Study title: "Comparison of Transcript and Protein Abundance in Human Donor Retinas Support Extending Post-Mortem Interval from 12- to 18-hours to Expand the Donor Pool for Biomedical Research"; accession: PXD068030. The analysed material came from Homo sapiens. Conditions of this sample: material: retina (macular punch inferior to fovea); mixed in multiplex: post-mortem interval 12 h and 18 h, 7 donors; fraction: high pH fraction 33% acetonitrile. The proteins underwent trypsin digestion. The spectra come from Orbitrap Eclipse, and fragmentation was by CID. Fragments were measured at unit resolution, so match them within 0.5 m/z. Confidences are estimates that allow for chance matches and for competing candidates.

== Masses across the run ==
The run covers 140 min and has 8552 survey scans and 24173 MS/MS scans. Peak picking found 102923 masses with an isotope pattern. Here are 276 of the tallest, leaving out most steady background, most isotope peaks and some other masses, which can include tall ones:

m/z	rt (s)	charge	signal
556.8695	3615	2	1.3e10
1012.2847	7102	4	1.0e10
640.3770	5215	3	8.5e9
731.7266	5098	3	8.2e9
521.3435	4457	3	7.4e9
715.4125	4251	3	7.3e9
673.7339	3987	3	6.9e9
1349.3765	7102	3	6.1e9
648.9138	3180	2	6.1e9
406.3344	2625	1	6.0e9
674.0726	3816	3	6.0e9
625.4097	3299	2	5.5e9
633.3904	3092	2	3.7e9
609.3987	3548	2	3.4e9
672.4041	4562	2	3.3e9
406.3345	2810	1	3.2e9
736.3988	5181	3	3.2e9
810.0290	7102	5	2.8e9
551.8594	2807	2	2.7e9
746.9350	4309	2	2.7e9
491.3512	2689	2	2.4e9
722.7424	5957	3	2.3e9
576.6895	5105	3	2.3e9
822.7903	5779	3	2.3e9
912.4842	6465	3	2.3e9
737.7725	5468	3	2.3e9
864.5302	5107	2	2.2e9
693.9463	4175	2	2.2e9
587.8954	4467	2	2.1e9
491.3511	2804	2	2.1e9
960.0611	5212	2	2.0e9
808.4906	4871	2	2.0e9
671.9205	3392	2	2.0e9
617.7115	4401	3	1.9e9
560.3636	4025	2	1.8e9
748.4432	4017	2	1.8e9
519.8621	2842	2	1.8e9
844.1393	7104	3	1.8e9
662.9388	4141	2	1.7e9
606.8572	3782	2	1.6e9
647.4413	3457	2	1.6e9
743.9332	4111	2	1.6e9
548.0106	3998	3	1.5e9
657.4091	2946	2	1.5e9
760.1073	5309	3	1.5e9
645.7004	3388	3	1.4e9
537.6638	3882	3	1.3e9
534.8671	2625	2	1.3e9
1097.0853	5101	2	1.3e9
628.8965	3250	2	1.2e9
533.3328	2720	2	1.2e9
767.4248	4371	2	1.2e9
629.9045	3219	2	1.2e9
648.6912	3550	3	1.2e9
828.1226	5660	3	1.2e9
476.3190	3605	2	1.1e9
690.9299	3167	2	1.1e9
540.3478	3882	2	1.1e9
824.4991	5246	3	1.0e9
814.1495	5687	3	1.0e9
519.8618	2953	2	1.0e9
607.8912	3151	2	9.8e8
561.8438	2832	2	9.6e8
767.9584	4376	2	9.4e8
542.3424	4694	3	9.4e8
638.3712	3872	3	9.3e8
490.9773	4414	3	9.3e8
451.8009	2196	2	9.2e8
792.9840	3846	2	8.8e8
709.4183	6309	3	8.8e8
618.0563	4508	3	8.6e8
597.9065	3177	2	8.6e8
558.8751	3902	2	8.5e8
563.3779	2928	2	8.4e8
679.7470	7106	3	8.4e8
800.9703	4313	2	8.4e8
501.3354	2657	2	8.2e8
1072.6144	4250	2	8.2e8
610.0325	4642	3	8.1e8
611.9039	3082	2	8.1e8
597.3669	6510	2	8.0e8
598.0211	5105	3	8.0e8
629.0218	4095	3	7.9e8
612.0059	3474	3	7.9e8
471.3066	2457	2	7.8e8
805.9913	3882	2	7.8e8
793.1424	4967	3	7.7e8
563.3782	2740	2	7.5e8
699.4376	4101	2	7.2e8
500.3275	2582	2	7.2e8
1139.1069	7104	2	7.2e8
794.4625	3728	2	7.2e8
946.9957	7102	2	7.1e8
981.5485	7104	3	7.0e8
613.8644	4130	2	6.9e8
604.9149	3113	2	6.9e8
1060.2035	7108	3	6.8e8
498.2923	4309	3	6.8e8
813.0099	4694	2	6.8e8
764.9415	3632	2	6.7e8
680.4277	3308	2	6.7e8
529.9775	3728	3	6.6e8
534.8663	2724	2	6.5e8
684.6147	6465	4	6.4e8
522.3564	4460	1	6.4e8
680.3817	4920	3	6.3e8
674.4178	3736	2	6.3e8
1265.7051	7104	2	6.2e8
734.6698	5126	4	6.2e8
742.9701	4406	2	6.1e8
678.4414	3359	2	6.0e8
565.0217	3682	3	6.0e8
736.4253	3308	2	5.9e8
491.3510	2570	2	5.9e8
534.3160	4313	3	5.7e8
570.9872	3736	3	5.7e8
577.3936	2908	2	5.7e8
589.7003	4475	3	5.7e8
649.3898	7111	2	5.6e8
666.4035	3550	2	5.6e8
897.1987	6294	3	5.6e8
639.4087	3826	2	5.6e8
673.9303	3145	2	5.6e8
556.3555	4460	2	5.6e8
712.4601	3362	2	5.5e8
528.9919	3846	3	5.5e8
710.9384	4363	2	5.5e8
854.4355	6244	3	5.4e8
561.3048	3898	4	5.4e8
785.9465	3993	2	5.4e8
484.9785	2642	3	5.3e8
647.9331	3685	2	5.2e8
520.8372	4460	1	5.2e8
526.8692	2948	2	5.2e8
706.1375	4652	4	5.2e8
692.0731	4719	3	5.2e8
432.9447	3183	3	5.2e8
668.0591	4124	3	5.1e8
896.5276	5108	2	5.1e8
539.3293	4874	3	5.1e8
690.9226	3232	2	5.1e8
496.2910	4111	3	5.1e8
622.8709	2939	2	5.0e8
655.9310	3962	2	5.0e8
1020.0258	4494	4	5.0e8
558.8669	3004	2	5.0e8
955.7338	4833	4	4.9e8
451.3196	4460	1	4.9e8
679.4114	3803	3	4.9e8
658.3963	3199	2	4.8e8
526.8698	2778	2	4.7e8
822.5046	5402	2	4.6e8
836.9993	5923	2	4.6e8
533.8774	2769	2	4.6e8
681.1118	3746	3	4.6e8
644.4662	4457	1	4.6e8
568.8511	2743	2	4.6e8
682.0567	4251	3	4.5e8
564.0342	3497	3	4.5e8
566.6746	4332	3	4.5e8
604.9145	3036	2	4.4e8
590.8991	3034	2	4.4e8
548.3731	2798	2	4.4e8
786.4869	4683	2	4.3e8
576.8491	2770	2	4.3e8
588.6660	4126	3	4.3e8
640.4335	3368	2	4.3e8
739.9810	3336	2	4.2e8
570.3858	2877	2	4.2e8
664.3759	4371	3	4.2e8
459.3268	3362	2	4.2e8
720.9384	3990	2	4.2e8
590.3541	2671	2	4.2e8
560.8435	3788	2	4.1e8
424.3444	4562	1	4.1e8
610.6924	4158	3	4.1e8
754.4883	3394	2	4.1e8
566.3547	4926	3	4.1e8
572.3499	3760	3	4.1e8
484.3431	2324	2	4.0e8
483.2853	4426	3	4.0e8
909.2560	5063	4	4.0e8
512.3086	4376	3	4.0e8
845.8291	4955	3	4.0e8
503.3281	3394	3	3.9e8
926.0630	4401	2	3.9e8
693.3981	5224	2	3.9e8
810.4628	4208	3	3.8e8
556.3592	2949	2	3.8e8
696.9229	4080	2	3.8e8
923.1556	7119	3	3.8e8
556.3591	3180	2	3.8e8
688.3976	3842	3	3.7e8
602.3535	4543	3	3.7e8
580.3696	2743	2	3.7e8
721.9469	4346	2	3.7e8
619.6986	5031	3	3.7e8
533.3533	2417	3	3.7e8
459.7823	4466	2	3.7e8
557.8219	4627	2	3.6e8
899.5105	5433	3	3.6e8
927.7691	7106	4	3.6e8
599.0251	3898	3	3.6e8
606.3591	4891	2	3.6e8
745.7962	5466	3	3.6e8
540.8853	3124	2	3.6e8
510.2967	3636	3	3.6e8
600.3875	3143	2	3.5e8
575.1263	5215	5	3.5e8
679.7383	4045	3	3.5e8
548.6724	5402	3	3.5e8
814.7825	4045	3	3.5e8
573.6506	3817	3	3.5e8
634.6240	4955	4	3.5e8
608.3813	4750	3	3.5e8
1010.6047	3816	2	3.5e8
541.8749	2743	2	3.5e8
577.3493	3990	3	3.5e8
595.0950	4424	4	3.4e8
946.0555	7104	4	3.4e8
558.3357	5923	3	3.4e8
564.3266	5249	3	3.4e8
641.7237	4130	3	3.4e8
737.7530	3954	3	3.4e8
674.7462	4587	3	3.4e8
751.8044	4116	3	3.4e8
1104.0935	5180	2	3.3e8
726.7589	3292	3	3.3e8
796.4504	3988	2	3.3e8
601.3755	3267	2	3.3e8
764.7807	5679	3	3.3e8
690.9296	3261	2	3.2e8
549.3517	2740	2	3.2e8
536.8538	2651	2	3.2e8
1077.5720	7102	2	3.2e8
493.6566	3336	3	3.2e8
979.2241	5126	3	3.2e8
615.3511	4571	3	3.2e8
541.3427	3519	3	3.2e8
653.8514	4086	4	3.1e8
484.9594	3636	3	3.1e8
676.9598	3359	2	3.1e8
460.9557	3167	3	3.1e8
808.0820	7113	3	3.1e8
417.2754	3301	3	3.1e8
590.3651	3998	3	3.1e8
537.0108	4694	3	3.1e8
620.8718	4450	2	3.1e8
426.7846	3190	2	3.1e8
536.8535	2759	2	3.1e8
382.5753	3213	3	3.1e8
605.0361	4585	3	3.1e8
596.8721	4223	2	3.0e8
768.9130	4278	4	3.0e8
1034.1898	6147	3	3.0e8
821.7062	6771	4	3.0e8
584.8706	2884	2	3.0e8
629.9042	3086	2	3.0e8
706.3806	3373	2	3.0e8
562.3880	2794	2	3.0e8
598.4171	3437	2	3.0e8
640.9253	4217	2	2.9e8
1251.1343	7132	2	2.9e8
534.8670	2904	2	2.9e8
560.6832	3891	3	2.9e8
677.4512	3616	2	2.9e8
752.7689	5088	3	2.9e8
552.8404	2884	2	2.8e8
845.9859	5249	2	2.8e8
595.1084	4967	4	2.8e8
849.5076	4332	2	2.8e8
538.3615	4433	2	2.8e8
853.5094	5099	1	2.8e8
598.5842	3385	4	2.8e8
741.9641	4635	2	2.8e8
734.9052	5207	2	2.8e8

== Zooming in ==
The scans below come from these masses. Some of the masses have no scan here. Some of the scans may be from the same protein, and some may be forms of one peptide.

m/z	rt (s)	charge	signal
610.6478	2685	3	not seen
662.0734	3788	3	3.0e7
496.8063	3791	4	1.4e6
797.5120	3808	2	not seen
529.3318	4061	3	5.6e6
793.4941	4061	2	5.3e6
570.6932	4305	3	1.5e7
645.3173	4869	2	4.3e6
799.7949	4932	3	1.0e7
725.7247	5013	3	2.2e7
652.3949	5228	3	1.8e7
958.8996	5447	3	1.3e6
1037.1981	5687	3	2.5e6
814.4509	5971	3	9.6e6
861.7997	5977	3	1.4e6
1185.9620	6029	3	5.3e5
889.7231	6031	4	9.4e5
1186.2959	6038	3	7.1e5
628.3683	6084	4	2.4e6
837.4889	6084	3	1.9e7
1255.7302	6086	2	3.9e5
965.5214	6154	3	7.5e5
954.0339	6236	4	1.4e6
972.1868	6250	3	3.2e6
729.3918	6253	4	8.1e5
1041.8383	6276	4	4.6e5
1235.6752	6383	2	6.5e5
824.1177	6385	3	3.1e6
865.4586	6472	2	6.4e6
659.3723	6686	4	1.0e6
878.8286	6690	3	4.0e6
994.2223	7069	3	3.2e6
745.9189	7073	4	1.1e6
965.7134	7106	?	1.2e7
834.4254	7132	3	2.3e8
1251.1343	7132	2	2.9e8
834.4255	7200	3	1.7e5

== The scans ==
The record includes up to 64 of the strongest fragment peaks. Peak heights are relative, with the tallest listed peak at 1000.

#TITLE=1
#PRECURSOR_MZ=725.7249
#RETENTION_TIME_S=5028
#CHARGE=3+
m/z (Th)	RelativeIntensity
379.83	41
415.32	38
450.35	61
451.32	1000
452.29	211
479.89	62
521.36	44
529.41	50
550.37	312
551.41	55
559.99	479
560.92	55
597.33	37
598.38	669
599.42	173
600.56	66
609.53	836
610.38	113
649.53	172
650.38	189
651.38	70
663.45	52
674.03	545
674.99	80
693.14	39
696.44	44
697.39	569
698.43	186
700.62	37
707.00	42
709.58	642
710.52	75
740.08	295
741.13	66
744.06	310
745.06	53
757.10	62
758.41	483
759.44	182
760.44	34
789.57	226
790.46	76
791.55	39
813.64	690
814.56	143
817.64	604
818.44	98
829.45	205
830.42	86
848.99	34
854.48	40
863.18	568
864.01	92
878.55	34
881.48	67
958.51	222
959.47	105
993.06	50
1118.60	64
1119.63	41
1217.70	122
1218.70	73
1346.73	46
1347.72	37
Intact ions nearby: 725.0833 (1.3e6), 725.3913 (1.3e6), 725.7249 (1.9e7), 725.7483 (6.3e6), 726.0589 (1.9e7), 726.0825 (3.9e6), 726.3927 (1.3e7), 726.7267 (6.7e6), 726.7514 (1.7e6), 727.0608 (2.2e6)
Proposed peptides:
  [TMTpro]-NMFPPNLVEAC[Carbamidomethyl]FK[TMTpro] | secure, 99%
Labelled peaks: y3^2+ = 379.83 | y4^2+ = 415.32 | y1 = 451.32 | y1 iso1 = 452.29 | y5^2+ = 479.89 | y6^2+ = 529.41 | b2 = 550.37 | b2 iso1 = 551.41 | b7^2+ = 559.99 | y2 = 598.38 | y2 iso1 = 599.42 | b8^2+ = 609.53 | b9^2+ = 674.03 | b3 = 697.39 | b3 iso1 = 698.43 | b10^2+ = 709.58 | y10^2+ = 740.08 | y3 = 758.41 | y3 iso1 = 759.44 | b11^2+ = 789.57 | y11^2+ = 813.64 | y4 = 829.45 | y4 iso1 = 830.42 | b12^2+ = 863.18 | y5 = 958.51 | y5 iso1 = 959.47 | b7 = 1118.60 | b7 iso1 = 1119.63 | b8 = 1217.70 | b8 iso1 = 1218.70 | b9 = 1346.73 | b9 iso1 = 1347.72

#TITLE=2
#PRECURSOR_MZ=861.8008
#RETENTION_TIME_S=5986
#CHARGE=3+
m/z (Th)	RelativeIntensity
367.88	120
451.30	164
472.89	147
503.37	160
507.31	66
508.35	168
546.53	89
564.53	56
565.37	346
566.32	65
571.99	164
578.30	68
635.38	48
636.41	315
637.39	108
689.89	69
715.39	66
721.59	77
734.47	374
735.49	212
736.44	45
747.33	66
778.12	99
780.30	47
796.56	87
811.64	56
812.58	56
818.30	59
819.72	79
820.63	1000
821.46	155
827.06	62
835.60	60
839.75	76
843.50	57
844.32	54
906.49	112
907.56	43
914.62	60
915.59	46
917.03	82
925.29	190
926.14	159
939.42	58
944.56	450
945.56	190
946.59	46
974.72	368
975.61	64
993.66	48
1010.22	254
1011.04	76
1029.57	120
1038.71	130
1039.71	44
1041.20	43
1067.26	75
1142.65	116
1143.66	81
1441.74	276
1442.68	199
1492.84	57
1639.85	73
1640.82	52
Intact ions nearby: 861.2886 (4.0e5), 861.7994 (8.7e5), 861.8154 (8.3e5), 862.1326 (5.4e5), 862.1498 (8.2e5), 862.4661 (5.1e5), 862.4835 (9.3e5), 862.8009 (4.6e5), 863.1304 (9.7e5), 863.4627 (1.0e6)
Proposed peptides:
  [TMTpro]-VVPWQDPWEPFYVAGGK[TMTpro] | secure, 99%
Labelled peaks: y1 = 451.30 | b2 = 503.37 | y2 = 508.35 | y3 = 565.37 | y3 iso1 = 566.32 | y8^2+ = 571.99 | y4 = 636.41 | y4 iso1 = 637.39 | b9^2+ = 721.59 | y5 = 735.49 | y5 iso1 = 736.44 | y11^2+ = 778.12 | y12^2+ = 835.60 | b11^2+ = 843.50 | b5 = 914.62 | b12^2+ = 925.29 | b13^2+ = 974.72 | b14^2+ = 1010.22 | b6 = 1029.57 | b15^2+ = 1038.71 | y15^2+ = 1041.20 | b16^2+ = 1067.26 | y8 = 1142.65 | y8 iso1 = 1143.66 | b9 = 1441.74 | b9 iso1 = 1442.68

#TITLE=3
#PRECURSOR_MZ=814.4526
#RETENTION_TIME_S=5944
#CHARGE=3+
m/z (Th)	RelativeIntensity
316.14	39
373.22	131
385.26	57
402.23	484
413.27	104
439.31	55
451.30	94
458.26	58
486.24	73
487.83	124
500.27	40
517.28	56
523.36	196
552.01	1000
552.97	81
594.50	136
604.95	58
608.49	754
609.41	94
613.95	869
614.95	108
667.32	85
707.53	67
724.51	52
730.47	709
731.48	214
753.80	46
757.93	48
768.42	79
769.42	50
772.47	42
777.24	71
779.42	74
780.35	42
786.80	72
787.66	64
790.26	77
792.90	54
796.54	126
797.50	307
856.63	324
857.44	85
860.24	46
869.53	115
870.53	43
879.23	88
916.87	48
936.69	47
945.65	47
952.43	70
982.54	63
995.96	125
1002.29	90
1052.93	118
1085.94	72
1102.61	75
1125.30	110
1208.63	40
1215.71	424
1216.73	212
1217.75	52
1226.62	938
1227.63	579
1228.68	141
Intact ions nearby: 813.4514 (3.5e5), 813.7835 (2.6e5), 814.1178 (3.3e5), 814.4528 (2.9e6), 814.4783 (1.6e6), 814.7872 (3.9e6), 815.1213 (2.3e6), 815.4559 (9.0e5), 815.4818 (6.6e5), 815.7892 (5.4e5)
Proposed peptides:
  [TMTpro]-IAAGLPM[Oxidation]AGIPFLTTDLTYR | probable, 90%
Labelled peaks: y3 = 439.31 | b7^2+ = 487.83 | b8^2+ = 523.36 | b9^2+ = 552.01 | b10^2+ = 608.49 | y10^2+ = 613.95 | y5 = 667.32 | b5 or b12^2+ = 730.47 | y6 = 768.42 | y6 iso1 = 769.42 | y15^2+ = 856.63 | y7 = 869.53 | y7 iso1 = 870.53 | b15-H2O^2+ = 879.23 | b16-H2O^2+ = 936.69 | b16^2+ = 945.65 | y8 = 982.54 | b17^2+ = 1002.29 | b18^2+ = 1052.93 | b9 = 1102.61 | b19-H2O^2+ = 1125.30 | y10-H2O = 1208.63 | b10 = 1215.71 | b10 iso1 = 1216.73 | y10 = 1226.62 | y10 iso1 = 1227.63

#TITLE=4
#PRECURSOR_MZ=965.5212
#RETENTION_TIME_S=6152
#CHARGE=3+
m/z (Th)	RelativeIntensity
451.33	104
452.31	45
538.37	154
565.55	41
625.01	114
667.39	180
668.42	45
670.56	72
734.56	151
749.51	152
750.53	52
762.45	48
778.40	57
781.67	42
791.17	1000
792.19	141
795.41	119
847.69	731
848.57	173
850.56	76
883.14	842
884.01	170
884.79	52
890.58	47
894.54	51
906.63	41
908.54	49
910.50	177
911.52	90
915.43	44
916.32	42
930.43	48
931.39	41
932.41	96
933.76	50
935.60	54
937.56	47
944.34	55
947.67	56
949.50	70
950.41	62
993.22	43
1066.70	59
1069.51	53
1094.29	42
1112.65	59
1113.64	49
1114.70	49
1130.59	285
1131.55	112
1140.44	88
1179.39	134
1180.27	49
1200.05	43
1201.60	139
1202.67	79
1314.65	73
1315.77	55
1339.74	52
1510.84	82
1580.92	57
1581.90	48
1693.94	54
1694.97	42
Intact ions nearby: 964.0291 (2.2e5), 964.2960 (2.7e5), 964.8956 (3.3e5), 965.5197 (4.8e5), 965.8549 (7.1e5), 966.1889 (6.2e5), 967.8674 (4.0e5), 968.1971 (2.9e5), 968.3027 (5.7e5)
Proposed peptides:
  [TMTpro]-FLAITTDC[Carbamidomethyl]LQILAYGN[Deamidated]QESK[TMTpro] | probable, 95%
Labelled peaks: y1 = 451.33 | b1 = 452.31 | y2 = 538.37 | y3 = 667.39 | y3 iso1 = 668.42 | b10^2+ = 734.56 | b4 = 749.51 | b4 iso1 = 750.53 | b11^2+ = 791.17 | y4 = 795.41 | b12^2+ = 847.69 | b5 = 850.56 | b13^2+ = 883.14 | y5 = 910.50 | y5 iso1 = 911.52 | y6-H2O = 949.50 | b15^2+ = 993.22 | b7 = 1066.70 | y7-H2O = 1112.65 | b17^2+ = 1114.70 | y7 = 1130.59 | y7 iso1 = 1131.55 | b18^2+ = 1179.39 | y8 = 1201.60 | y8 iso1 = 1202.67 | y9 = 1314.65 | y9 iso1 = 1315.77 | b9 = 1339.74 | b11 = 1580.92 | b11 iso1 = 1581.90 | b12 = 1693.94 | b12 iso1 = 1694.97

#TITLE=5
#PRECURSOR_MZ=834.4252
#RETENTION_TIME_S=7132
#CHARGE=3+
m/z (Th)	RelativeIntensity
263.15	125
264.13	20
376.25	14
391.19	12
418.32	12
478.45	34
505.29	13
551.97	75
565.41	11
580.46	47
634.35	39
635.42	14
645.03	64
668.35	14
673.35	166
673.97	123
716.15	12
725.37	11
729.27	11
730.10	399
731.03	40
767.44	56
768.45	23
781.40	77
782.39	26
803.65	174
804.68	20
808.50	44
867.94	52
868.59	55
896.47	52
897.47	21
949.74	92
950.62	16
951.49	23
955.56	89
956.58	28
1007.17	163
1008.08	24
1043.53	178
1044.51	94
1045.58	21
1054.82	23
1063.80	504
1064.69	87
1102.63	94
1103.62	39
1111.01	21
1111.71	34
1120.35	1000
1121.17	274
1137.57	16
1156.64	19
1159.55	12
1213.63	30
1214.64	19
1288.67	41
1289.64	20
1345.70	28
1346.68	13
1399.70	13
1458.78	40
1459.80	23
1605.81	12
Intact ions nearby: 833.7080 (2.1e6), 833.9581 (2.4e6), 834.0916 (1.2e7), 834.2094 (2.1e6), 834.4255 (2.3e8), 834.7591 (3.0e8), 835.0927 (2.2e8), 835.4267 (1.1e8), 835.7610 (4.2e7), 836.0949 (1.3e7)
Proposed peptides:
  [TMTpro]-LFDQFFGEGLFEYDLLPF | probable, 90%
Labelled peaks: y2 = 263.15 | y3 = 376.25 | b1 = 418.32 | b2 = 565.41 | b9^2+ = 673.35 | b10^2+ = 730.10 | y6 = 767.44 | y6 iso1 = 768.45 | b11^2+ = 803.65 | b4 = 808.50 | b12^2+ = 867.94 | y7 = 896.47 | y7 iso1 = 897.47 | b13^2+ = 949.74 | b5 = 955.56 | b5 iso1 = 956.58 | b14^2+ = 1007.17 | y8 = 1043.53 | y8 iso1 = 1044.51 | b15^2+ = 1063.80 | b6 = 1102.63 | b6 iso1 = 1103.62 | b16-H2O^2+ = 1111.01 | b16^2+ = 1120.35 | y9 = 1156.64 | y10 = 1213.63 | y10 iso1 = 1214.64 | b8 = 1288.67 | b8 iso1 = 1289.64 | b9 = 1345.70 | b9 iso1 = 1346.68 | y12 = 1399.70 | b10 = 1458.78 | b10 iso1 = 1459.80 | b11 = 1605.81

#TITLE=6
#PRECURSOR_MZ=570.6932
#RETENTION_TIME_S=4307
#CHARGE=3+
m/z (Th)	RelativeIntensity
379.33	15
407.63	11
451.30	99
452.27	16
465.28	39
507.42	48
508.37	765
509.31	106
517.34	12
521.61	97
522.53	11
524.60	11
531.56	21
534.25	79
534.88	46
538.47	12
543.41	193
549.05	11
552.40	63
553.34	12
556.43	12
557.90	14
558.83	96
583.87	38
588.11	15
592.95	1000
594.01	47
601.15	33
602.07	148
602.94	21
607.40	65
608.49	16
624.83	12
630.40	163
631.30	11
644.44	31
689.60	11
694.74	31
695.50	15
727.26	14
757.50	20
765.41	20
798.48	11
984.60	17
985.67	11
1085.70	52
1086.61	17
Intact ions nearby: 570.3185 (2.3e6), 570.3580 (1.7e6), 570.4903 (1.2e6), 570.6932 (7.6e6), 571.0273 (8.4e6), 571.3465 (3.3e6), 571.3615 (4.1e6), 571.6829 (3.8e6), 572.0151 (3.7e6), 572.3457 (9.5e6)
Proposed peptides:
  [TMTpro]-LLIIGN[Deamidated]SSVGK[TMTpro] | outside chance, 30%
  [TMTpro]-LLLIGN[Deamidated]SSVGK[TMTpro] | outside chance, 30%
  [TMTpro]-ILIIGN[Deamidated]SSVGK[TMTpro] | outside chance, 30%
I/L variants: identical fragment masses.
Labelled peaks, taking the likeliest candidate: y1 = 451.30 | y1 iso1 = 452.27 | b6^2+ = 465.28 | y2 = 508.37 | y2 iso1 = 509.31 | b2 = 531.56 | y8^2+ = 534.25 | b8-H2O^2+ = 543.41 | b8^2+ = 552.40 | b9-H2O^2+ = 592.95 | b9^2+ = 602.07 | y3 = 607.40 | y3 iso1 = 608.49 | b10^2+ = 630.40 | b3 = 644.44 | b8-H2O = 1085.70

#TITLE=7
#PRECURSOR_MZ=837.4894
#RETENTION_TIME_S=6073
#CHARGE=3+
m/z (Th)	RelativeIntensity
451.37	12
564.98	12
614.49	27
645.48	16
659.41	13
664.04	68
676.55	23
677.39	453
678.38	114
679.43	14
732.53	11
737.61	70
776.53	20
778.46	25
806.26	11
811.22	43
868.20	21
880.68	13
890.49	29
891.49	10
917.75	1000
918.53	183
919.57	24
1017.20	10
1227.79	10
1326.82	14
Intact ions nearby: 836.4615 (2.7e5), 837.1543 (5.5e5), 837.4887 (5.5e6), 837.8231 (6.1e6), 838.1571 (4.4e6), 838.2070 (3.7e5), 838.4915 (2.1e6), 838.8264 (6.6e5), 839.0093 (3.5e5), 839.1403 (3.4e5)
Proposed peptides:
  [TMTpro]-NLISPELGVVFFNVPEK[TMTpro] | secure, 99%
Labelled peaks: y1 = 451.37 | b9^2+ = 614.49 | b3 = 645.48 | b10^2+ = 664.04 | y3 = 677.39 | y3 iso1 = 678.38 | b4 = 732.53 | b11^2+ = 737.61 | y4 = 776.53 | b12^2+ = 811.22 | b13^2+ = 868.20 | y5 = 890.49 | y5 iso1 = 891.49 | b14^2+ = 917.75 | b9 = 1227.79 | b10 = 1326.82

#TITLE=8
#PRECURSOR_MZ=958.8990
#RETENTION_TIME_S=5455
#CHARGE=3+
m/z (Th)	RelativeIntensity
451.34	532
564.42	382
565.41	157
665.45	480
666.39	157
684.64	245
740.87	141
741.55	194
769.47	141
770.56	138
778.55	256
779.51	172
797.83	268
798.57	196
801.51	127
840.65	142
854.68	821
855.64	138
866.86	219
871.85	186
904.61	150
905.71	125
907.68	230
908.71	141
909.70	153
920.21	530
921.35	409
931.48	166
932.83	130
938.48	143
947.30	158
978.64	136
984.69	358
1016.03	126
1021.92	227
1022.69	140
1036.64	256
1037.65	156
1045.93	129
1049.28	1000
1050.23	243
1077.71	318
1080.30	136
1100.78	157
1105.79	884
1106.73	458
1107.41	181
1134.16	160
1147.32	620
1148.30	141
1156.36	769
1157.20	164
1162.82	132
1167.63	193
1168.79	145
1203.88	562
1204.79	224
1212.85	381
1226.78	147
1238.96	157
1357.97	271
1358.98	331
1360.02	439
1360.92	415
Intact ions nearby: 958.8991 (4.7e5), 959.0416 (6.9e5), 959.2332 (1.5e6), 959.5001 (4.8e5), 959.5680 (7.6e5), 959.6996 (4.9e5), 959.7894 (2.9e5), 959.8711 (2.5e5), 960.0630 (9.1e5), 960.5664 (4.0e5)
Proposed peptides:
  [TMTpro]-LQK[TMTpro]PYEINLMEELTLK[TMTpro] | secure, 99%
Labelled peaks: y1 = 451.34 | y2 = 564.42 | y2 iso1 = 565.41 | y3 = 665.45 | y3 iso1 = 666.39 | b6^2+ = 684.64 | y4 = 778.55 | b9^2+ = 854.68 | y5 = 907.68 | y5 iso1 = 908.71 | b10^2+ = 920.21 | b3 = 978.64 | b11^2+ = 984.69 | y6 = 1036.64 | y6 iso1 = 1037.65 | b12^2+ = 1049.28 | b13^2+ = 1105.79 | b14-H2O^2+ = 1147.32 | b14^2+ = 1156.36 | y7 = 1167.63 | y7 iso1 = 1168.79 | b15-H2O^2+ = 1203.88 | b15^2+ = 1212.85

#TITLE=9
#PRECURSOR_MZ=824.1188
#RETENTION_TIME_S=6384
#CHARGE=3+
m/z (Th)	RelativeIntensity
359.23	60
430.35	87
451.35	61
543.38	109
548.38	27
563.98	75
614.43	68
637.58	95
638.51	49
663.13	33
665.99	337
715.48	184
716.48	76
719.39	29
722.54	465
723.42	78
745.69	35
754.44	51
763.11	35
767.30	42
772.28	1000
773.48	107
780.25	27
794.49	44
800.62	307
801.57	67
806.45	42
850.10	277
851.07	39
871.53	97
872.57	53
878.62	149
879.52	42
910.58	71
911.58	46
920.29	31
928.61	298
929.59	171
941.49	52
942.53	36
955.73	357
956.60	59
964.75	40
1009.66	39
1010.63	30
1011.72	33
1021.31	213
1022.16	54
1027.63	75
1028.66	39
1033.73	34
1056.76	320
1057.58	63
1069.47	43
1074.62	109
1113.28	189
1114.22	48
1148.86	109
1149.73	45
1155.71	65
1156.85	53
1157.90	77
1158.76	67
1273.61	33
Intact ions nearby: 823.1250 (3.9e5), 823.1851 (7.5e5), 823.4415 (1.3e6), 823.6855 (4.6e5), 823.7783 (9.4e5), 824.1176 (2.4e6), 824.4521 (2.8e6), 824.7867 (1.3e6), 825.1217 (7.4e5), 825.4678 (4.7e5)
Proposed peptides:
  [TMTpro]-DNPYFGAGFGLVGVGTALALAR | secure, 99%
Labelled peaks: y3 = 359.23 | y4 = 430.35 | y5 = 543.38 | y6 = 614.43 | b9^2+ = 637.58 | b10^2+ = 665.99 | y7 = 715.48 | y7 iso1 = 716.48 | b11^2+ = 722.54 | y8-H2O = 754.44 | b12^2+ = 772.28 | b4 = 794.49 | b13^2+ = 800.62 | b14^2+ = 850.10 | y9 = 871.53 | y9 iso1 = 872.57 | b15^2+ = 878.62 | y10-H2O = 910.58 | y10 = 928.61 | y10 iso1 = 929.59 | b5 = 941.49 | b5 iso1 = 942.53 | b17-H2O^2+ = 955.73 | y11-H2O = 1009.66 | b18^2+ = 1021.31 | y11 = 1027.63 | y11 iso1 = 1028.66 | b19^2+ = 1056.76 | b7 = 1069.47 | b20^2+ = 1113.28 | b21^2+ = 1148.86 | b9 = 1273.61

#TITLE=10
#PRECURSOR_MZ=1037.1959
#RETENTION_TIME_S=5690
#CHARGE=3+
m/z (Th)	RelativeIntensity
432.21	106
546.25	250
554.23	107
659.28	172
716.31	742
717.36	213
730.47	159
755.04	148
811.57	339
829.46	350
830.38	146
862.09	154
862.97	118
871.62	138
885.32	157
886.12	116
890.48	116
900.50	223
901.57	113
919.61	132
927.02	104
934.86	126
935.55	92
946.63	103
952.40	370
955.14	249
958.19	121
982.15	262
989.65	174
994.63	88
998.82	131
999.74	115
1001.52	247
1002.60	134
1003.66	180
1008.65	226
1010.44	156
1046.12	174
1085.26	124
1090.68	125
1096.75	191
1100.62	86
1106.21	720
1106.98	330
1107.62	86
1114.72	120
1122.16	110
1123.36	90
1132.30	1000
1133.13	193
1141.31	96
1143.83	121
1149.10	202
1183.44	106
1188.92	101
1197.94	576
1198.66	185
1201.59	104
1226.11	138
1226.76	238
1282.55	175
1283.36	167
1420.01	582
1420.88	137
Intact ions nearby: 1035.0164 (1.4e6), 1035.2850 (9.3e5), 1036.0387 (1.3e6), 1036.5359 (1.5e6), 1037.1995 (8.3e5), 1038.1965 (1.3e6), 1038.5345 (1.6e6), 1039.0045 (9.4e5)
Proposed peptides:
  [TMTpro]-LQALC[Carbamidomethyl]LSGC[Carbamidomethyl]SNLTDASLTALGLNC[Carbamidomethyl]PR | secure, 99%
Labelled peaks: y3 = 432.21 | y4 = 546.25 | y5 = 659.28 | y6 = 716.31 | y6 iso1 = 717.36 | b4 = 730.47 | b12^2+ or y7-H2O = 811.57 | y7 = 829.46 | y7 iso1 = 830.38 | b13^2+ = 862.09 | b5 = 890.48 | y8 = 900.50 | y8 iso1 = 901.57 | b14^2+ = 919.61 | b15^2+ = 955.14 | y18^2+ = 982.15 | b16-H2O^2+ = 989.65 | b16^2+ = 998.82 | y9 = 1001.52 | y9 iso1 = 1002.60 | b6 = 1003.66 | y19^2+ = 1010.44 | b7 = 1090.68 | y10 = 1114.72 | b19-H2O^2+ = 1132.30 | b19^2+ = 1141.31 | b20^2+ = 1197.94 | y11 = 1201.59 | b21^2+ = 1226.11 | y24^2+ or b22^2+ = 1282.55 | b24^2+ = 1420.01

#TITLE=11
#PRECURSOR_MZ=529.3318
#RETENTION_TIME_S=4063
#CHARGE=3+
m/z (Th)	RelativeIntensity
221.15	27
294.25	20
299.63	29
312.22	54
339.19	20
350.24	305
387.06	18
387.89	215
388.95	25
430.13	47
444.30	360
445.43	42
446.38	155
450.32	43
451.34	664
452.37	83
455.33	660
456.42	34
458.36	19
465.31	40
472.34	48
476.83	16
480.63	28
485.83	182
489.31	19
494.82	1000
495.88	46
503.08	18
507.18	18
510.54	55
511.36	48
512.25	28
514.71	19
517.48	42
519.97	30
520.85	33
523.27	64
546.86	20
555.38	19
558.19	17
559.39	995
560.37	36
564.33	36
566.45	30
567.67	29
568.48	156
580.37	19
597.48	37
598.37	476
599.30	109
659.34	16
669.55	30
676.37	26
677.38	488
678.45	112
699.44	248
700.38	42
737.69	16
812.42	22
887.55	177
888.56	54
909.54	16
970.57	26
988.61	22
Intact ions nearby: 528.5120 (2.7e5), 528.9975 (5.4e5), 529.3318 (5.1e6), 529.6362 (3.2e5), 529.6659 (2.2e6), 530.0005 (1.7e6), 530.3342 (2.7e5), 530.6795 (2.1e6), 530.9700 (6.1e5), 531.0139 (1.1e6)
Proposed peptides:
  [TMTpro]-SATLPITFK[TMTpro] | secure, 99%
Labelled peaks: y3^2+ = 350.24 | b5^2+ = 387.89 | b6^2+ = 444.30 | y5-H2O^2+ = 446.38 | y1 = 451.34 | y1 iso1 = 452.37 | y5^2+ = 455.33 | b7-H2O^2+ = 485.83 | b7^2+ = 494.82 | b8-H2O^2+ = 559.39 | b3 = 564.33 | b8^2+ = 568.48 | y2 = 598.37 | y2 iso1 = 599.30 | b4 = 677.38 | b4 iso1 = 678.45 | y3 = 699.44 | y3 iso1 = 700.38 | y4 = 812.42 | b6 = 887.55 | b6 iso1 = 888.56 | y5 = 909.54 | b7-H2O = 970.57 | b7 = 988.61

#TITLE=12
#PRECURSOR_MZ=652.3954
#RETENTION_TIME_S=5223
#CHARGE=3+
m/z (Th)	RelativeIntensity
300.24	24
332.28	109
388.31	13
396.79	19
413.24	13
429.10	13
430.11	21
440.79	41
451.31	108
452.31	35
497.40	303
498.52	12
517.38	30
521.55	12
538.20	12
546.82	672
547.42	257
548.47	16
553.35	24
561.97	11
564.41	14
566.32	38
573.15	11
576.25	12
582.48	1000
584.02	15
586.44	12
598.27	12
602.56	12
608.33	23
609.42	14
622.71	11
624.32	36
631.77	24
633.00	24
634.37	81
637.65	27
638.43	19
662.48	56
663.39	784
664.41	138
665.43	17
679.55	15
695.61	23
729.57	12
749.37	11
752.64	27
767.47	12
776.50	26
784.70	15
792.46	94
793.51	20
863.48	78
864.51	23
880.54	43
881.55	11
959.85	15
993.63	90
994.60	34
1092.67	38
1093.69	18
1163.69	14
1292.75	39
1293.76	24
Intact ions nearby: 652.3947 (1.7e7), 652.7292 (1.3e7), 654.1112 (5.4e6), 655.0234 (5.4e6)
Proposed peptides:
  [TMTpro]-IVSYLLVAEPDK[TMTpro] | secure, 99%
Labelled peaks: y3^2+ = 332.28 | b5^2+ = 440.79 | y1 = 451.31 | y1 iso1 = 452.31 | b6^2+ = 497.40 | b2 = 517.38 | b7^2+ = 546.82 | y2 = 566.32 | b8^2+ = 582.48 | y3 = 663.39 | y3 iso1 = 664.41 | b10^2+ = 695.61 | y4 = 792.46 | y4 iso1 = 793.51 | y5 = 863.48 | y5 iso1 = 864.51 | b5 = 880.54 | b5 iso1 = 881.55 | b6 = 993.63 | b6 iso1 = 994.60 | b7 = 1092.67 | b7 iso1 = 1093.69 | b8 = 1163.69 | b9 = 1292.75 | b9 iso1 = 1293.76

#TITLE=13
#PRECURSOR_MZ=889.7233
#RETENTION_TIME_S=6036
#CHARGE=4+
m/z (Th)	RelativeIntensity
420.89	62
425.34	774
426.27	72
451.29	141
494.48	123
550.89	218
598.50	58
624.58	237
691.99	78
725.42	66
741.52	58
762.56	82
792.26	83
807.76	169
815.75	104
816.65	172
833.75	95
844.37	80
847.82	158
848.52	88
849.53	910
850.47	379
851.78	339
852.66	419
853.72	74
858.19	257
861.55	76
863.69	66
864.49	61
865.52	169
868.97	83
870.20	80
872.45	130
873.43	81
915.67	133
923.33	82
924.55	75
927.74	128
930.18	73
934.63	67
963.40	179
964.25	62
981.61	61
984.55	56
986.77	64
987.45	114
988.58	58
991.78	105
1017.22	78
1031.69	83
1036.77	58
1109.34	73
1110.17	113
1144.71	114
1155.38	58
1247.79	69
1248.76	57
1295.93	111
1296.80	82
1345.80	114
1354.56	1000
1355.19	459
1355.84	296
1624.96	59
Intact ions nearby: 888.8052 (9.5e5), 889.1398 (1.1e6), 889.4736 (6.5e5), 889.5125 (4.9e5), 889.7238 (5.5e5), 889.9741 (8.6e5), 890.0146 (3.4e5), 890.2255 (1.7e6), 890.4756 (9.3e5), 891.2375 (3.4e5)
Proposed peptides:
  [TMTpro]-HGDLLFLFPSSLAGPSSEMETSVPPGFK[TMTpro] | probable, 90%
Labelled peaks: b5^2+ = 420.89 | y5^2+ = 425.34 | y1 = 451.29 | b6^2+ = 494.48 | b7^2+ = 550.89 | y2 = 598.50 | b8^2+ = 624.58 | b12^2+ = 816.65 | y5 = 849.53 | y5 iso1 = 850.47 | b13^2+ = 851.78 | y15^2+ = 927.74 | y16^2+ or b16-H2O^2+ = 963.40 | b6 = 987.45 | b6 iso1 = 988.58 | y20^2+ = 1155.38 | b8 = 1247.79 | b8 iso1 = 1248.76 | b23^2+ = 1354.56

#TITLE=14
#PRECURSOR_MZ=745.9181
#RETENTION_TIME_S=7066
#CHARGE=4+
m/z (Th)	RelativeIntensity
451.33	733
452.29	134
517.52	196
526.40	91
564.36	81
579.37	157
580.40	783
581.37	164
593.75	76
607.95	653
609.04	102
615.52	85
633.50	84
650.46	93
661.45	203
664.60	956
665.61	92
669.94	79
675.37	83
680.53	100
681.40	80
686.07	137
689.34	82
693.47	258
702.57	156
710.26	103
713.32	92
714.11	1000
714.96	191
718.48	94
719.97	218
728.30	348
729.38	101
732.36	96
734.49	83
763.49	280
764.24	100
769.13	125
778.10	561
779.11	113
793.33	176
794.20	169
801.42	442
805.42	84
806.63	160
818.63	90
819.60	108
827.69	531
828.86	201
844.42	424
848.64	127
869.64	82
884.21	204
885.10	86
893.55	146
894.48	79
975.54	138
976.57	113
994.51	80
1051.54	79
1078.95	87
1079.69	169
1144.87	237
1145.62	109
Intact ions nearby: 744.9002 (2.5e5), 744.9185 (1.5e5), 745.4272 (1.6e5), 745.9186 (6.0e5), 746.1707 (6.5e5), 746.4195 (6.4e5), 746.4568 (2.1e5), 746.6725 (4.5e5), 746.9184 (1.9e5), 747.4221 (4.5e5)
Proposed peptides:
  [TMTpro]-INFDVTGYIVGANIETYLLEK[TMTpro] | secure, 99%
Labelled peaks: y1 = 451.33 | y1 iso1 = 452.29 | y2 = 580.40 | y2 iso1 = 581.37 | b8^2+ = 607.95 | b3-H2O = 661.45 | b9^2+ = 664.60 | y3 = 693.47 | b10^2+ = 714.11 | b12-H2O^2+ or y11-H2O^2+ = 769.13 | y11^2+ or b12^2+ = 778.10 | y4 = 806.63 | y12^2+ = 827.69 | y13^2+ = 884.21 | b5 = 893.55 | b5 iso1 = 894.48 | b6 = 994.51 | b7 = 1051.54 | b18^2+ = 1144.87

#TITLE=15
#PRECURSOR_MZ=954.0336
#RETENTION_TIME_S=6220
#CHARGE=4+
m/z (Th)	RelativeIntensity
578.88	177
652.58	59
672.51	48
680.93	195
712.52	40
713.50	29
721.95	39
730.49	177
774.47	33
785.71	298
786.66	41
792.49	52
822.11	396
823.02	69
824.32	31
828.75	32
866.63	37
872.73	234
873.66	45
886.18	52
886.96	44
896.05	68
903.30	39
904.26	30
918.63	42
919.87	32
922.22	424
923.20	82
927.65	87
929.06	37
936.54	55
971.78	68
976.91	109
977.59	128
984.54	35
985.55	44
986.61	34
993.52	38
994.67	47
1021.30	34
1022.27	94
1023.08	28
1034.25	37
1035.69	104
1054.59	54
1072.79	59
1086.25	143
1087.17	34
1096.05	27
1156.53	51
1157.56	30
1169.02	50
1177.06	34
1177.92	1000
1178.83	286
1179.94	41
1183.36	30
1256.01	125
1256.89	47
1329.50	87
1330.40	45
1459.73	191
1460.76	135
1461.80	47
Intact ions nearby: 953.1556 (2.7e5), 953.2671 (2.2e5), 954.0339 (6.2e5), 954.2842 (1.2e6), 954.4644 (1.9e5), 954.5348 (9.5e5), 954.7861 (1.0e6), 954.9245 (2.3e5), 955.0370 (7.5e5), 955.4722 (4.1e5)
Proposed peptides:
  [TMTpro]-ATWESNYFGVPLTTVVTPEK[TMTpro]PIPIFIER | probable, 90%
Labelled peaks: b7^2+ = 578.88 | b9^2+ = 680.93 | b10^2+ = 730.49 | y18^3+ = 785.71 | b4 = 792.49 | y11^2+ = 822.11 | y12^2+ = 872.73 | y13^2+ = 922.22 | b14-H2O^2+ = 927.65 | b14^2+ = 936.54 | y14^2+ = 971.78 | y8 = 984.54 | b6 = 993.52 | y15^2+ = 1022.27 | b16^2+ = 1035.69 | y16^2+ = 1072.79 | b17^2+ = 1086.25 | b7 = 1156.53 | b7 iso1 = 1157.56 | y18^2+ = 1177.92 | y20^2+ = 1256.01 | y21^2+ = 1329.50 | b10 = 1459.73 | b10 iso1 = 1460.76

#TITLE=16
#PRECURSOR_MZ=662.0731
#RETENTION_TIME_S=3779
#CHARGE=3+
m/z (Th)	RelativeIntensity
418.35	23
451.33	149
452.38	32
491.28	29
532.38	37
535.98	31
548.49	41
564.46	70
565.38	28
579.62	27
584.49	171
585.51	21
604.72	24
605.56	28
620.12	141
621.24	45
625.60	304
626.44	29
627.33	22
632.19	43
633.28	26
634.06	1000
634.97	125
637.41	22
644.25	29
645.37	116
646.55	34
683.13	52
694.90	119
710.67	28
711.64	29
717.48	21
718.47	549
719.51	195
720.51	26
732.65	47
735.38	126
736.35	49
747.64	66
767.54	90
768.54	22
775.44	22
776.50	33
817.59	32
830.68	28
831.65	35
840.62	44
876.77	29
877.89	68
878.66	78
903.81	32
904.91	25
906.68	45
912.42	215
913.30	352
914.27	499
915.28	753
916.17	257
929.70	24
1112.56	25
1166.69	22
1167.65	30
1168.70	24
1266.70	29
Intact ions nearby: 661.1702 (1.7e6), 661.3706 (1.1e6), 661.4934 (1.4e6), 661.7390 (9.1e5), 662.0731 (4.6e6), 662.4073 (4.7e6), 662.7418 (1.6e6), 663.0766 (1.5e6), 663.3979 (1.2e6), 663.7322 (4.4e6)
Proposed peptides:
  [TMTpro]-WEDK[TMTpro]VPGLK[TMTpro] | secure, 99%
Labelled peaks: y1 = 451.33 | y1 iso1 = 452.38 | b1 = 491.28 | y2 = 564.46 | y2 iso1 = 565.38 | b4^2+ = 584.49 | y6^2+ = 625.60 | b5^2+ = 634.06 | y7^2+ = 683.13 | y4 = 718.47 | y4 iso1 = 719.51 | b3 = 735.38 | b3 iso1 = 736.35 | y8^2+ = 747.64 | b8^2+ = 767.54 | y5 = 817.59 | b4 = 1167.65 | b4 iso1 = 1168.70 | b5 = 1266.70

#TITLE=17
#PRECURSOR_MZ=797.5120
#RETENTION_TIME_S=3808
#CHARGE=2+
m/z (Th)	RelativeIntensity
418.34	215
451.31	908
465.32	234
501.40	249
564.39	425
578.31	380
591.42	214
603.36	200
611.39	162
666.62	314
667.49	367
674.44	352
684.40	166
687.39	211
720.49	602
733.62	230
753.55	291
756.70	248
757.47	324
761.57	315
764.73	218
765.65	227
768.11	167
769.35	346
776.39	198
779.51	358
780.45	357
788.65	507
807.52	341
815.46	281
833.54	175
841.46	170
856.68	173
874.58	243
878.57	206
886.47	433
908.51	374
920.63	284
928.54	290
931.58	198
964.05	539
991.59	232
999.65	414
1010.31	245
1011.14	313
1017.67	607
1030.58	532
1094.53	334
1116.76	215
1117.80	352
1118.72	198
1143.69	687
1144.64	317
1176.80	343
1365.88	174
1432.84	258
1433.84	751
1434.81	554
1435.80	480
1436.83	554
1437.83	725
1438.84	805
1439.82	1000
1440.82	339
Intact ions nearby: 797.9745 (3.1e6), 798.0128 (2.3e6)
Proposed peptides:
  [TMTpro]-LGQASLGVIK[TMTpro] | secure, 99%
Labelled peaks: b1 = 418.34 | y1 = 451.31 | y2 = 564.39 | b3 = 603.36 | b4 = 674.44 | y4 = 720.49 | b5 = 761.57 | p-H2O^2+ = 788.65 | y5 = 833.54 | b6 = 874.58 | y6 = 920.63 | b7 = 931.58 | y7 = 991.59 | b8 = 1030.58 | b9 = 1143.69 | b9 iso1 = 1144.64 | y9 = 1176.80

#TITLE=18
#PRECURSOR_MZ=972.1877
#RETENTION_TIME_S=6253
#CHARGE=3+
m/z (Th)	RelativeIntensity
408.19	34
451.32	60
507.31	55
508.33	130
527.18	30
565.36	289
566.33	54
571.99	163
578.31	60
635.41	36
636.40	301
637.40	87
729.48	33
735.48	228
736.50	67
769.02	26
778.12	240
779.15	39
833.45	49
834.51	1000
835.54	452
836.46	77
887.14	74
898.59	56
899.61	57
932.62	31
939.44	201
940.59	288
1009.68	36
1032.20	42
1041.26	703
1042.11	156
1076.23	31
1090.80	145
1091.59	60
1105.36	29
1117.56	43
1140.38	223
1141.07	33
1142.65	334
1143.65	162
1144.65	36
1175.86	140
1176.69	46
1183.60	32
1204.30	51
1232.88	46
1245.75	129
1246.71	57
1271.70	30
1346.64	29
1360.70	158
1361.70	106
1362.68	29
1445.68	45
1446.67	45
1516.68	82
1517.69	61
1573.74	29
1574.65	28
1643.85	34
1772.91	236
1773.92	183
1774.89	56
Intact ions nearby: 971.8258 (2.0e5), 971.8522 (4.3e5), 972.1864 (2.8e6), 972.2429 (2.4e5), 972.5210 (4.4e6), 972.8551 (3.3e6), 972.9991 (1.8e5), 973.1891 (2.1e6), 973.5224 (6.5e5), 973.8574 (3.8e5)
Relative to scan 2, the neutral mass is about 331.16 Da heavier. The peaks in common include scan 2's y1, y2, y3, y8, y8^2+, y11^2+ and y15^2+. Shifted by that mass, divided by the ion's charge: that scan's b2 to 834.51 (b5 here), b5 to 1245.75 (b8 here), b6 to 1360.70 (b9 here), b9 to 1772.91 (b12 here), b9^2+ to 887.14 (b12^2+ here).
Proposed peptides:
  [TMTpro]-PAYVVPWQDPWEPFYVAGGK[TMTpro] | secure, 99%
Labelled peaks: y1 = 451.32 | y2 = 508.33 | y3 = 565.36 | y3 iso1 = 566.33 | y8^2+ = 571.99 | y4 or b3 = 636.40 | y5 or b4 = 735.48 | y11-H2O^2+ = 769.02 | y11^2+ = 778.12 | b5 = 834.51 | b12^2+ = 887.14 | y6 = 898.59 | y13^2+ = 899.61 | y15-H2O^2+ = 1032.20 | y15^2+ = 1041.26 | y16^2+ or b15^2+ = 1090.80 | b7 = 1117.56 | y17^2+ or b16^2+ = 1140.38 | y8 = 1142.65 | y8 iso1 = 1143.65 | b17^2+ = 1175.86 | b18^2+ = 1204.30 | b19^2+ = 1232.88 | b8 = 1245.75 | b8 iso1 = 1246.71 | y9 = 1271.70 | b9 = 1360.70 | b9 iso1 = 1361.70 | b11 = 1643.85 | b12 = 1772.91 | b12 iso1 = 1773.92

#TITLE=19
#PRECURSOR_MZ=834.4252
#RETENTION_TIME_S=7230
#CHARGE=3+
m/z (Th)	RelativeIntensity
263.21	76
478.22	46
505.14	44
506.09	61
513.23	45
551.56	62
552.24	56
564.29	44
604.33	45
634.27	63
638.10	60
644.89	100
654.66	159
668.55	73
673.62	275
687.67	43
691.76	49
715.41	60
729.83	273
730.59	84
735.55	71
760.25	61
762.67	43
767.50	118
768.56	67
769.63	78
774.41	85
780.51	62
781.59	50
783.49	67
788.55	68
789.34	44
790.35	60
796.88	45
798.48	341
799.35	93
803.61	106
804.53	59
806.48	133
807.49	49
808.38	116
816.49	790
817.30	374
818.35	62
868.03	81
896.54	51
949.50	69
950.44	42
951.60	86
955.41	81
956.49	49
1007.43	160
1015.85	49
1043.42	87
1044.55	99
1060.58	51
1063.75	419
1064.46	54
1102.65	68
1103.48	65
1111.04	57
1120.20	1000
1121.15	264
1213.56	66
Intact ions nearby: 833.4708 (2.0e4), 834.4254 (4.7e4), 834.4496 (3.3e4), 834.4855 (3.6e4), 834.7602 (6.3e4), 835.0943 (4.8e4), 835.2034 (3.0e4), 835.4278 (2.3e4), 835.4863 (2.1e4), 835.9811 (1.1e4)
The same precursor as scan 5, but 2 min later. The peaks in common include that scan's b13^2+, b14^2+, b15^2+, b16^2+, y2, y6, y8 and y10.
Proposed peptides:
  [TMTpro]-LFDQFFGEGLFEYDLLPF | probable, 90%
Labelled peaks: y2 = 263.21 | y5 = 604.33 | b8^2+ = 644.89 | b9^2+ = 673.62 | b10^2+ = 729.83 | y6 = 767.50 | y6 iso1 = 768.56 | b4-H2O = 790.35 | b11^2+ = 803.61 | b4 = 808.38 | b12^2+ = 868.03 | b13^2+ = 949.50 | b5 = 955.41 | b5 iso1 = 956.49 | b14^2+ = 1007.43 | y8 = 1043.42 | b15^2+ = 1063.75 | b6 = 1102.65 | b16-H2O^2+ = 1111.04 | b16^2+ = 1120.20 | y10 = 1213.56

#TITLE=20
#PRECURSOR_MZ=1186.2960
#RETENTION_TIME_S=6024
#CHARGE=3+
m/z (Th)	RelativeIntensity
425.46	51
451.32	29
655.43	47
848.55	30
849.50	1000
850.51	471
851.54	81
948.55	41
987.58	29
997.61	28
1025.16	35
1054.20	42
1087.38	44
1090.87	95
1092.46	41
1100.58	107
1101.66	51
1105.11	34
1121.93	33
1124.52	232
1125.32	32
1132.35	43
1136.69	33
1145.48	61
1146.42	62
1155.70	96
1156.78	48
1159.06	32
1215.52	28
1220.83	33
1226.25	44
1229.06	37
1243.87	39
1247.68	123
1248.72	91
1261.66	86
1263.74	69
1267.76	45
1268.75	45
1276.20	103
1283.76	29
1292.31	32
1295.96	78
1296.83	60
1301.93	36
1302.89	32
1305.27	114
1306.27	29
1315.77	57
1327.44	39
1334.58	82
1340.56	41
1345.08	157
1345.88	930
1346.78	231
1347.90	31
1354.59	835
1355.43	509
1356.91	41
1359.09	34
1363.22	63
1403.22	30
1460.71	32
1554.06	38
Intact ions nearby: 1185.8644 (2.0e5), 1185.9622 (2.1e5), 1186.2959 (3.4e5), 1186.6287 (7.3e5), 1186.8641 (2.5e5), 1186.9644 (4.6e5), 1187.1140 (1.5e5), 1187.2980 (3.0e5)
Proposed peptides:
  [TMTpro]-HGDLLFLFPSSLAGPSSEMETSVPPGFK[TMTpro] isolated at M+1 | probable, 90%
Labelled peaks: y1 = 451.32 | y3 = 655.43 | y5 = 849.50 | y5 iso1 = 850.51 | y6 = 948.55 | b6 = 987.58 | b7 = 1100.58 | b7 iso1 = 1101.66 | y8 = 1136.69 | b8 = 1247.68 | b8 iso1 = 1248.72 | y22-H2O^2+ = 1276.20 | b23^2+ = 1354.59

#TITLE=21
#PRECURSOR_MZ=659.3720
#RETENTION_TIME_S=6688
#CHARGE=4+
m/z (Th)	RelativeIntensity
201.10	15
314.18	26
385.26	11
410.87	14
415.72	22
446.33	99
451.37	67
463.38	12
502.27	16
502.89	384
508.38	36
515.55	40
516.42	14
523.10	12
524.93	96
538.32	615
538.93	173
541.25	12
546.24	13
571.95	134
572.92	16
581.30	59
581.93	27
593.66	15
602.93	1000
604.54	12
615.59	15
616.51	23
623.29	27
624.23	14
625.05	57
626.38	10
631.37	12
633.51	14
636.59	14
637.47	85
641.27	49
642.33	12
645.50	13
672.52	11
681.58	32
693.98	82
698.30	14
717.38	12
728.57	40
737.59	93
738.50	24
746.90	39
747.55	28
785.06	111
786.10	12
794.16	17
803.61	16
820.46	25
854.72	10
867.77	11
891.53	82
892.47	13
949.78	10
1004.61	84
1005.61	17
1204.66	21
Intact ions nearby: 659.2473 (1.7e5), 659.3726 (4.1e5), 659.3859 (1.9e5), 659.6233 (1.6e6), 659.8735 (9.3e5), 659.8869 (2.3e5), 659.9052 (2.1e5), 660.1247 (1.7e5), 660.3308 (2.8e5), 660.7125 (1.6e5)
Proposed peptides:
  [TMTpro]-DPEALAQLMLSIPLTNDGK[TMTpro] | secure, 99%
Labelled peaks: y1 = 451.37 | y2 = 508.38 | y7^2+ = 524.93 | b8^2+ = 571.95 | y8^2+ = 581.30 | y3 = 623.29 | y3 iso1 = 624.23 | y9^2+ = 625.05 | b9^2+ = 637.47 | y10^2+ = 681.58 | b10^2+ = 693.98 | b11-H2O^2+ = 728.57 | y4 or b11^2+ = 737.59 | y11^2+ = 746.90 | b12-H2O^2+ = 785.06 | y5-H2O = 820.46

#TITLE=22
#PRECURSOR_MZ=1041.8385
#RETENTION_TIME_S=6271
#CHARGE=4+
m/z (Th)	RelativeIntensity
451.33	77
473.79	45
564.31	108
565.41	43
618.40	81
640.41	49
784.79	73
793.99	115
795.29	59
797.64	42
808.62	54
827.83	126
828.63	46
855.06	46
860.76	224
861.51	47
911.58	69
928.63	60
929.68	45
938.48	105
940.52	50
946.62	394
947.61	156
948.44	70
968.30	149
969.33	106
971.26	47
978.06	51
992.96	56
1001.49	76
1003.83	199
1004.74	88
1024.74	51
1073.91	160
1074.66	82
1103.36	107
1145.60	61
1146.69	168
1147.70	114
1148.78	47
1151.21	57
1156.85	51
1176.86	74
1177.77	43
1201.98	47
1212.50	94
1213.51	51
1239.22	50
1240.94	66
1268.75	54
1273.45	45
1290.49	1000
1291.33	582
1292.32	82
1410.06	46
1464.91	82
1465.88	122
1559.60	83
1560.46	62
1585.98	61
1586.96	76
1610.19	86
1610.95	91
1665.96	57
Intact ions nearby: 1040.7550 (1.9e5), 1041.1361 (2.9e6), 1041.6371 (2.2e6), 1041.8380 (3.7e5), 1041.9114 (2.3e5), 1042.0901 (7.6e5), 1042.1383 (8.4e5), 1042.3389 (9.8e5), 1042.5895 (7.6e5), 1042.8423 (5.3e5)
Proposed peptides:
  [TMTpro]-LLLADEN[Deamidated]GHVGGLNLLAAGAM[Oxidation]AGVPAASLVTPADVIK[TMTpro] | probable, 90%
  [TMTpro]-LLLADENGHVGGLN[Deamidated]LLAAGAM[Oxidation]AGVPAASLVTPADVIK[TMTpro] | outside chance, 5%
The peaks do not settle the modification site.
Labelled peaks, taking the likeliest candidate: y1 = 451.33 | y6^2+ = 473.79 | y2 = 564.31 | y2 iso1 = 565.41 | b14^2+ = 855.06 | b15^2+ = 911.58 | y6-H2O = 928.63 | y6-H2O iso1 = 929.68 | y6 = 946.62 | y6 iso1 = 947.61 | b16^2+ = 968.30 | b17^2+ = 1003.83 | b7 = 1074.66 | b20^2+ = 1103.36 | y8 = 1146.69 | y8 iso1 = 1147.70 | b21^2+ = 1176.86 | b22^2+ = 1212.50 | b9 = 1268.75 | b24^2+ = 1290.49 | b27^2+ = 1410.06 | b12-NH3 = 1464.91 | b30^2+ = 1559.60 | y13 = 1585.98 | b31^2+ = 1610.19

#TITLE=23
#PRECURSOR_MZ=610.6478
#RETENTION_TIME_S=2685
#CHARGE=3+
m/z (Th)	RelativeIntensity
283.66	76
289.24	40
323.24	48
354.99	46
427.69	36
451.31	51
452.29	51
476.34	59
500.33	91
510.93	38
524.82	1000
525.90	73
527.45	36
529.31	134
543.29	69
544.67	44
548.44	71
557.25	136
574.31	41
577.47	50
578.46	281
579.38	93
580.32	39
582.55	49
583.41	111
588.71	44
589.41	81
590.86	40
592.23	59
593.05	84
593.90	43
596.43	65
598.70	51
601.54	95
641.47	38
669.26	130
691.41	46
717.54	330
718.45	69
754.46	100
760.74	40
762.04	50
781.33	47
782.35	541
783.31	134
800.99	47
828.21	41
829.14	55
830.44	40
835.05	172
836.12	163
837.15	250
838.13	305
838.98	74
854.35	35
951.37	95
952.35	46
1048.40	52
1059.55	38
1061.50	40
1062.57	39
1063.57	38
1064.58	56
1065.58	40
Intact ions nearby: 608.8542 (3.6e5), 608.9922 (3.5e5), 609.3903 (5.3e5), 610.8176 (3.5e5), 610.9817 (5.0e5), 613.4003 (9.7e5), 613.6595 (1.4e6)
Proposed peptides: not identified

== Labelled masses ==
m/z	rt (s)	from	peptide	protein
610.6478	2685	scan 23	unassigned	-
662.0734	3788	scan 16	[TMTpro]-WEDK[TMTpro]VPGLK[TMTpro]	MAP1A
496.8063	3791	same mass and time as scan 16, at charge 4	[TMTpro]-WEDK[TMTpro]VPGLK[TMTpro]	MAP1A
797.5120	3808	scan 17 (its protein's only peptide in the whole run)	[TMTpro]-LGQASLGVIK[TMTpro]	NOC3L (rests on one peptide)
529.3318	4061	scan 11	[TMTpro]-SATLPITFK[TMTpro]	SLC1A3 (or a close relative)
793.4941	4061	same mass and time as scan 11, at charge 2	[TMTpro]-SATLPITFK[TMTpro]	SLC1A3 (or a close relative)
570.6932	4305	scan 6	[TMTpro]-LLIIGN[Deamidated]SSVGK[TMTpro] (I or L uncertain)	RAB3C (or a close relative)
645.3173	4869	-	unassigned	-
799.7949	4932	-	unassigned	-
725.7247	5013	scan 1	[TMTpro]-NMFPPNLVEAC[Carbamidomethyl]FK[TMTpro]	SLC1A3 (or a close relative)
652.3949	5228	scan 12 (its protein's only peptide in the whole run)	[TMTpro]-IVSYLLVAEPDK[TMTpro]	ESRRB (rests on one peptide)
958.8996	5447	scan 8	[TMTpro]-LQK[TMTpro]PYEINLMEELTLK[TMTpro]	DDX6
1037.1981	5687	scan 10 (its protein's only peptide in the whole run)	[TMTpro]-LQALC[Carbamidomethyl]LSGC[Carbamidomethyl]SNLTDASLTALGLNC[Carbamidomethyl]PR	FBXL2 (rests on one peptide)
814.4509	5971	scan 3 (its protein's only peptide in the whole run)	[TMTpro]-IAAGLPM[Oxidation]AGIPFLTTDLTYR	TMEM126A (rests on one peptide)
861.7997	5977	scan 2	[TMTpro]-VVPWQDPWEPFYVAGGK[TMTpro]	B4GAT1
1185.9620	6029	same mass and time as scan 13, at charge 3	[TMTpro]-HGDLLFLFPSSLAGPSSEMETSVPPGFK[TMTpro]	NPLOC4
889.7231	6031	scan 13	[TMTpro]-HGDLLFLFPSSLAGPSSEMETSVPPGFK[TMTpro]	NPLOC4
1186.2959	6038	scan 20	[TMTpro]-HGDLLFLFPSSLAGPSSEMETSVPPGFK[TMTpro] isolated at M+1	NPLOC4
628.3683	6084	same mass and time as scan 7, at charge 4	[TMTpro]-NLISPELGVVFFNVPEK[TMTpro]	MAP1A
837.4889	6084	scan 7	[TMTpro]-NLISPELGVVFFNVPEK[TMTpro]	MAP1A
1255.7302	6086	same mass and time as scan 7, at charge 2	[TMTpro]-NLISPELGVVFFNVPEK[TMTpro]	MAP1A
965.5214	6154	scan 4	[TMTpro]-FLAITTDC[Carbamidomethyl]LQILAYGN[Deamidated]QESK[TMTpro]	JUP (or a close relative)
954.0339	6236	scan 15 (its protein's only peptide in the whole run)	[TMTpro]-ATWESNYFGVPLTTVVTPEK[TMTpro]PIPIFIER	ARHGAP35 (rests on one peptide)
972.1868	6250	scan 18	[TMTpro]-PAYVVPWQDPWEPFYVAGGK[TMTpro]	B4GAT1
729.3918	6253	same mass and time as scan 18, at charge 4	[TMTpro]-PAYVVPWQDPWEPFYVAGGK[TMTpro]	B4GAT1
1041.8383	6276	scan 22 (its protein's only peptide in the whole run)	[TMTpro]-LLLADEN[Deamidated]GHVGGLNLLAAGAM[Oxidation]AGVPAASLVTPADVIK[TMTpro] (site uncertain)	SLC25A12 (rests on one peptide)
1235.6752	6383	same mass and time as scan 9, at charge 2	[TMTpro]-DNPYFGAGFGLVGVGTALALAR	BCS1L
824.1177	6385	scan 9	[TMTpro]-DNPYFGAGFGLVGVGTALALAR	BCS1L
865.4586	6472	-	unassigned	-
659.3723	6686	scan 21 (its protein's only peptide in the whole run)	[TMTpro]-DPEALAQLMLSIPLTNDGK[TMTpro]	APPL2 (rests on one peptide)
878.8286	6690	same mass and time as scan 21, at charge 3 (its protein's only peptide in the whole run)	[TMTpro]-DPEALAQLMLSIPLTNDGK[TMTpro]	APPL2 (rests on one peptide)
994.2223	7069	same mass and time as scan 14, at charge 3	[TMTpro]-INFDVTGYIVGANIETYLLEK[TMTpro]	MYH10 (or a close relative)
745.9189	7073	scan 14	[TMTpro]-INFDVTGYIVGANIETYLLEK[TMTpro]	MYH10 (or a close relative)
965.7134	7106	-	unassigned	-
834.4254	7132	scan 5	[TMTpro]-LFDQFFGEGLFEYDLLPF	CRYAA
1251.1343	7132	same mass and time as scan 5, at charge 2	[TMTpro]-LFDQFFGEGLFEYDLLPF	CRYAA
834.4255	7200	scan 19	[TMTpro]-LFDQFFGEGLFEYDLLPF	CRYAA

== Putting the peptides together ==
- Scans 1 and 11: 2 peptides of Excitatory amino acid transporter 1 (SLC1A3, P43003). These scans cover residues 176-188 and 366-374 of its 542 residues. Each could also come from a close relative.
- Scans 2 and 18: 2 peptides of Beta-1,4-glucuronyltransferase 1 (B4GAT1, O43505). These scans cover residues 315-334 of its 415 residues.
- Scans 7 and 16: 2 peptides of Microtubule-associated protein 1A (MAP1A, P78559). These scans cover residues 126-142 and 1342-1350 of its 2803 residues.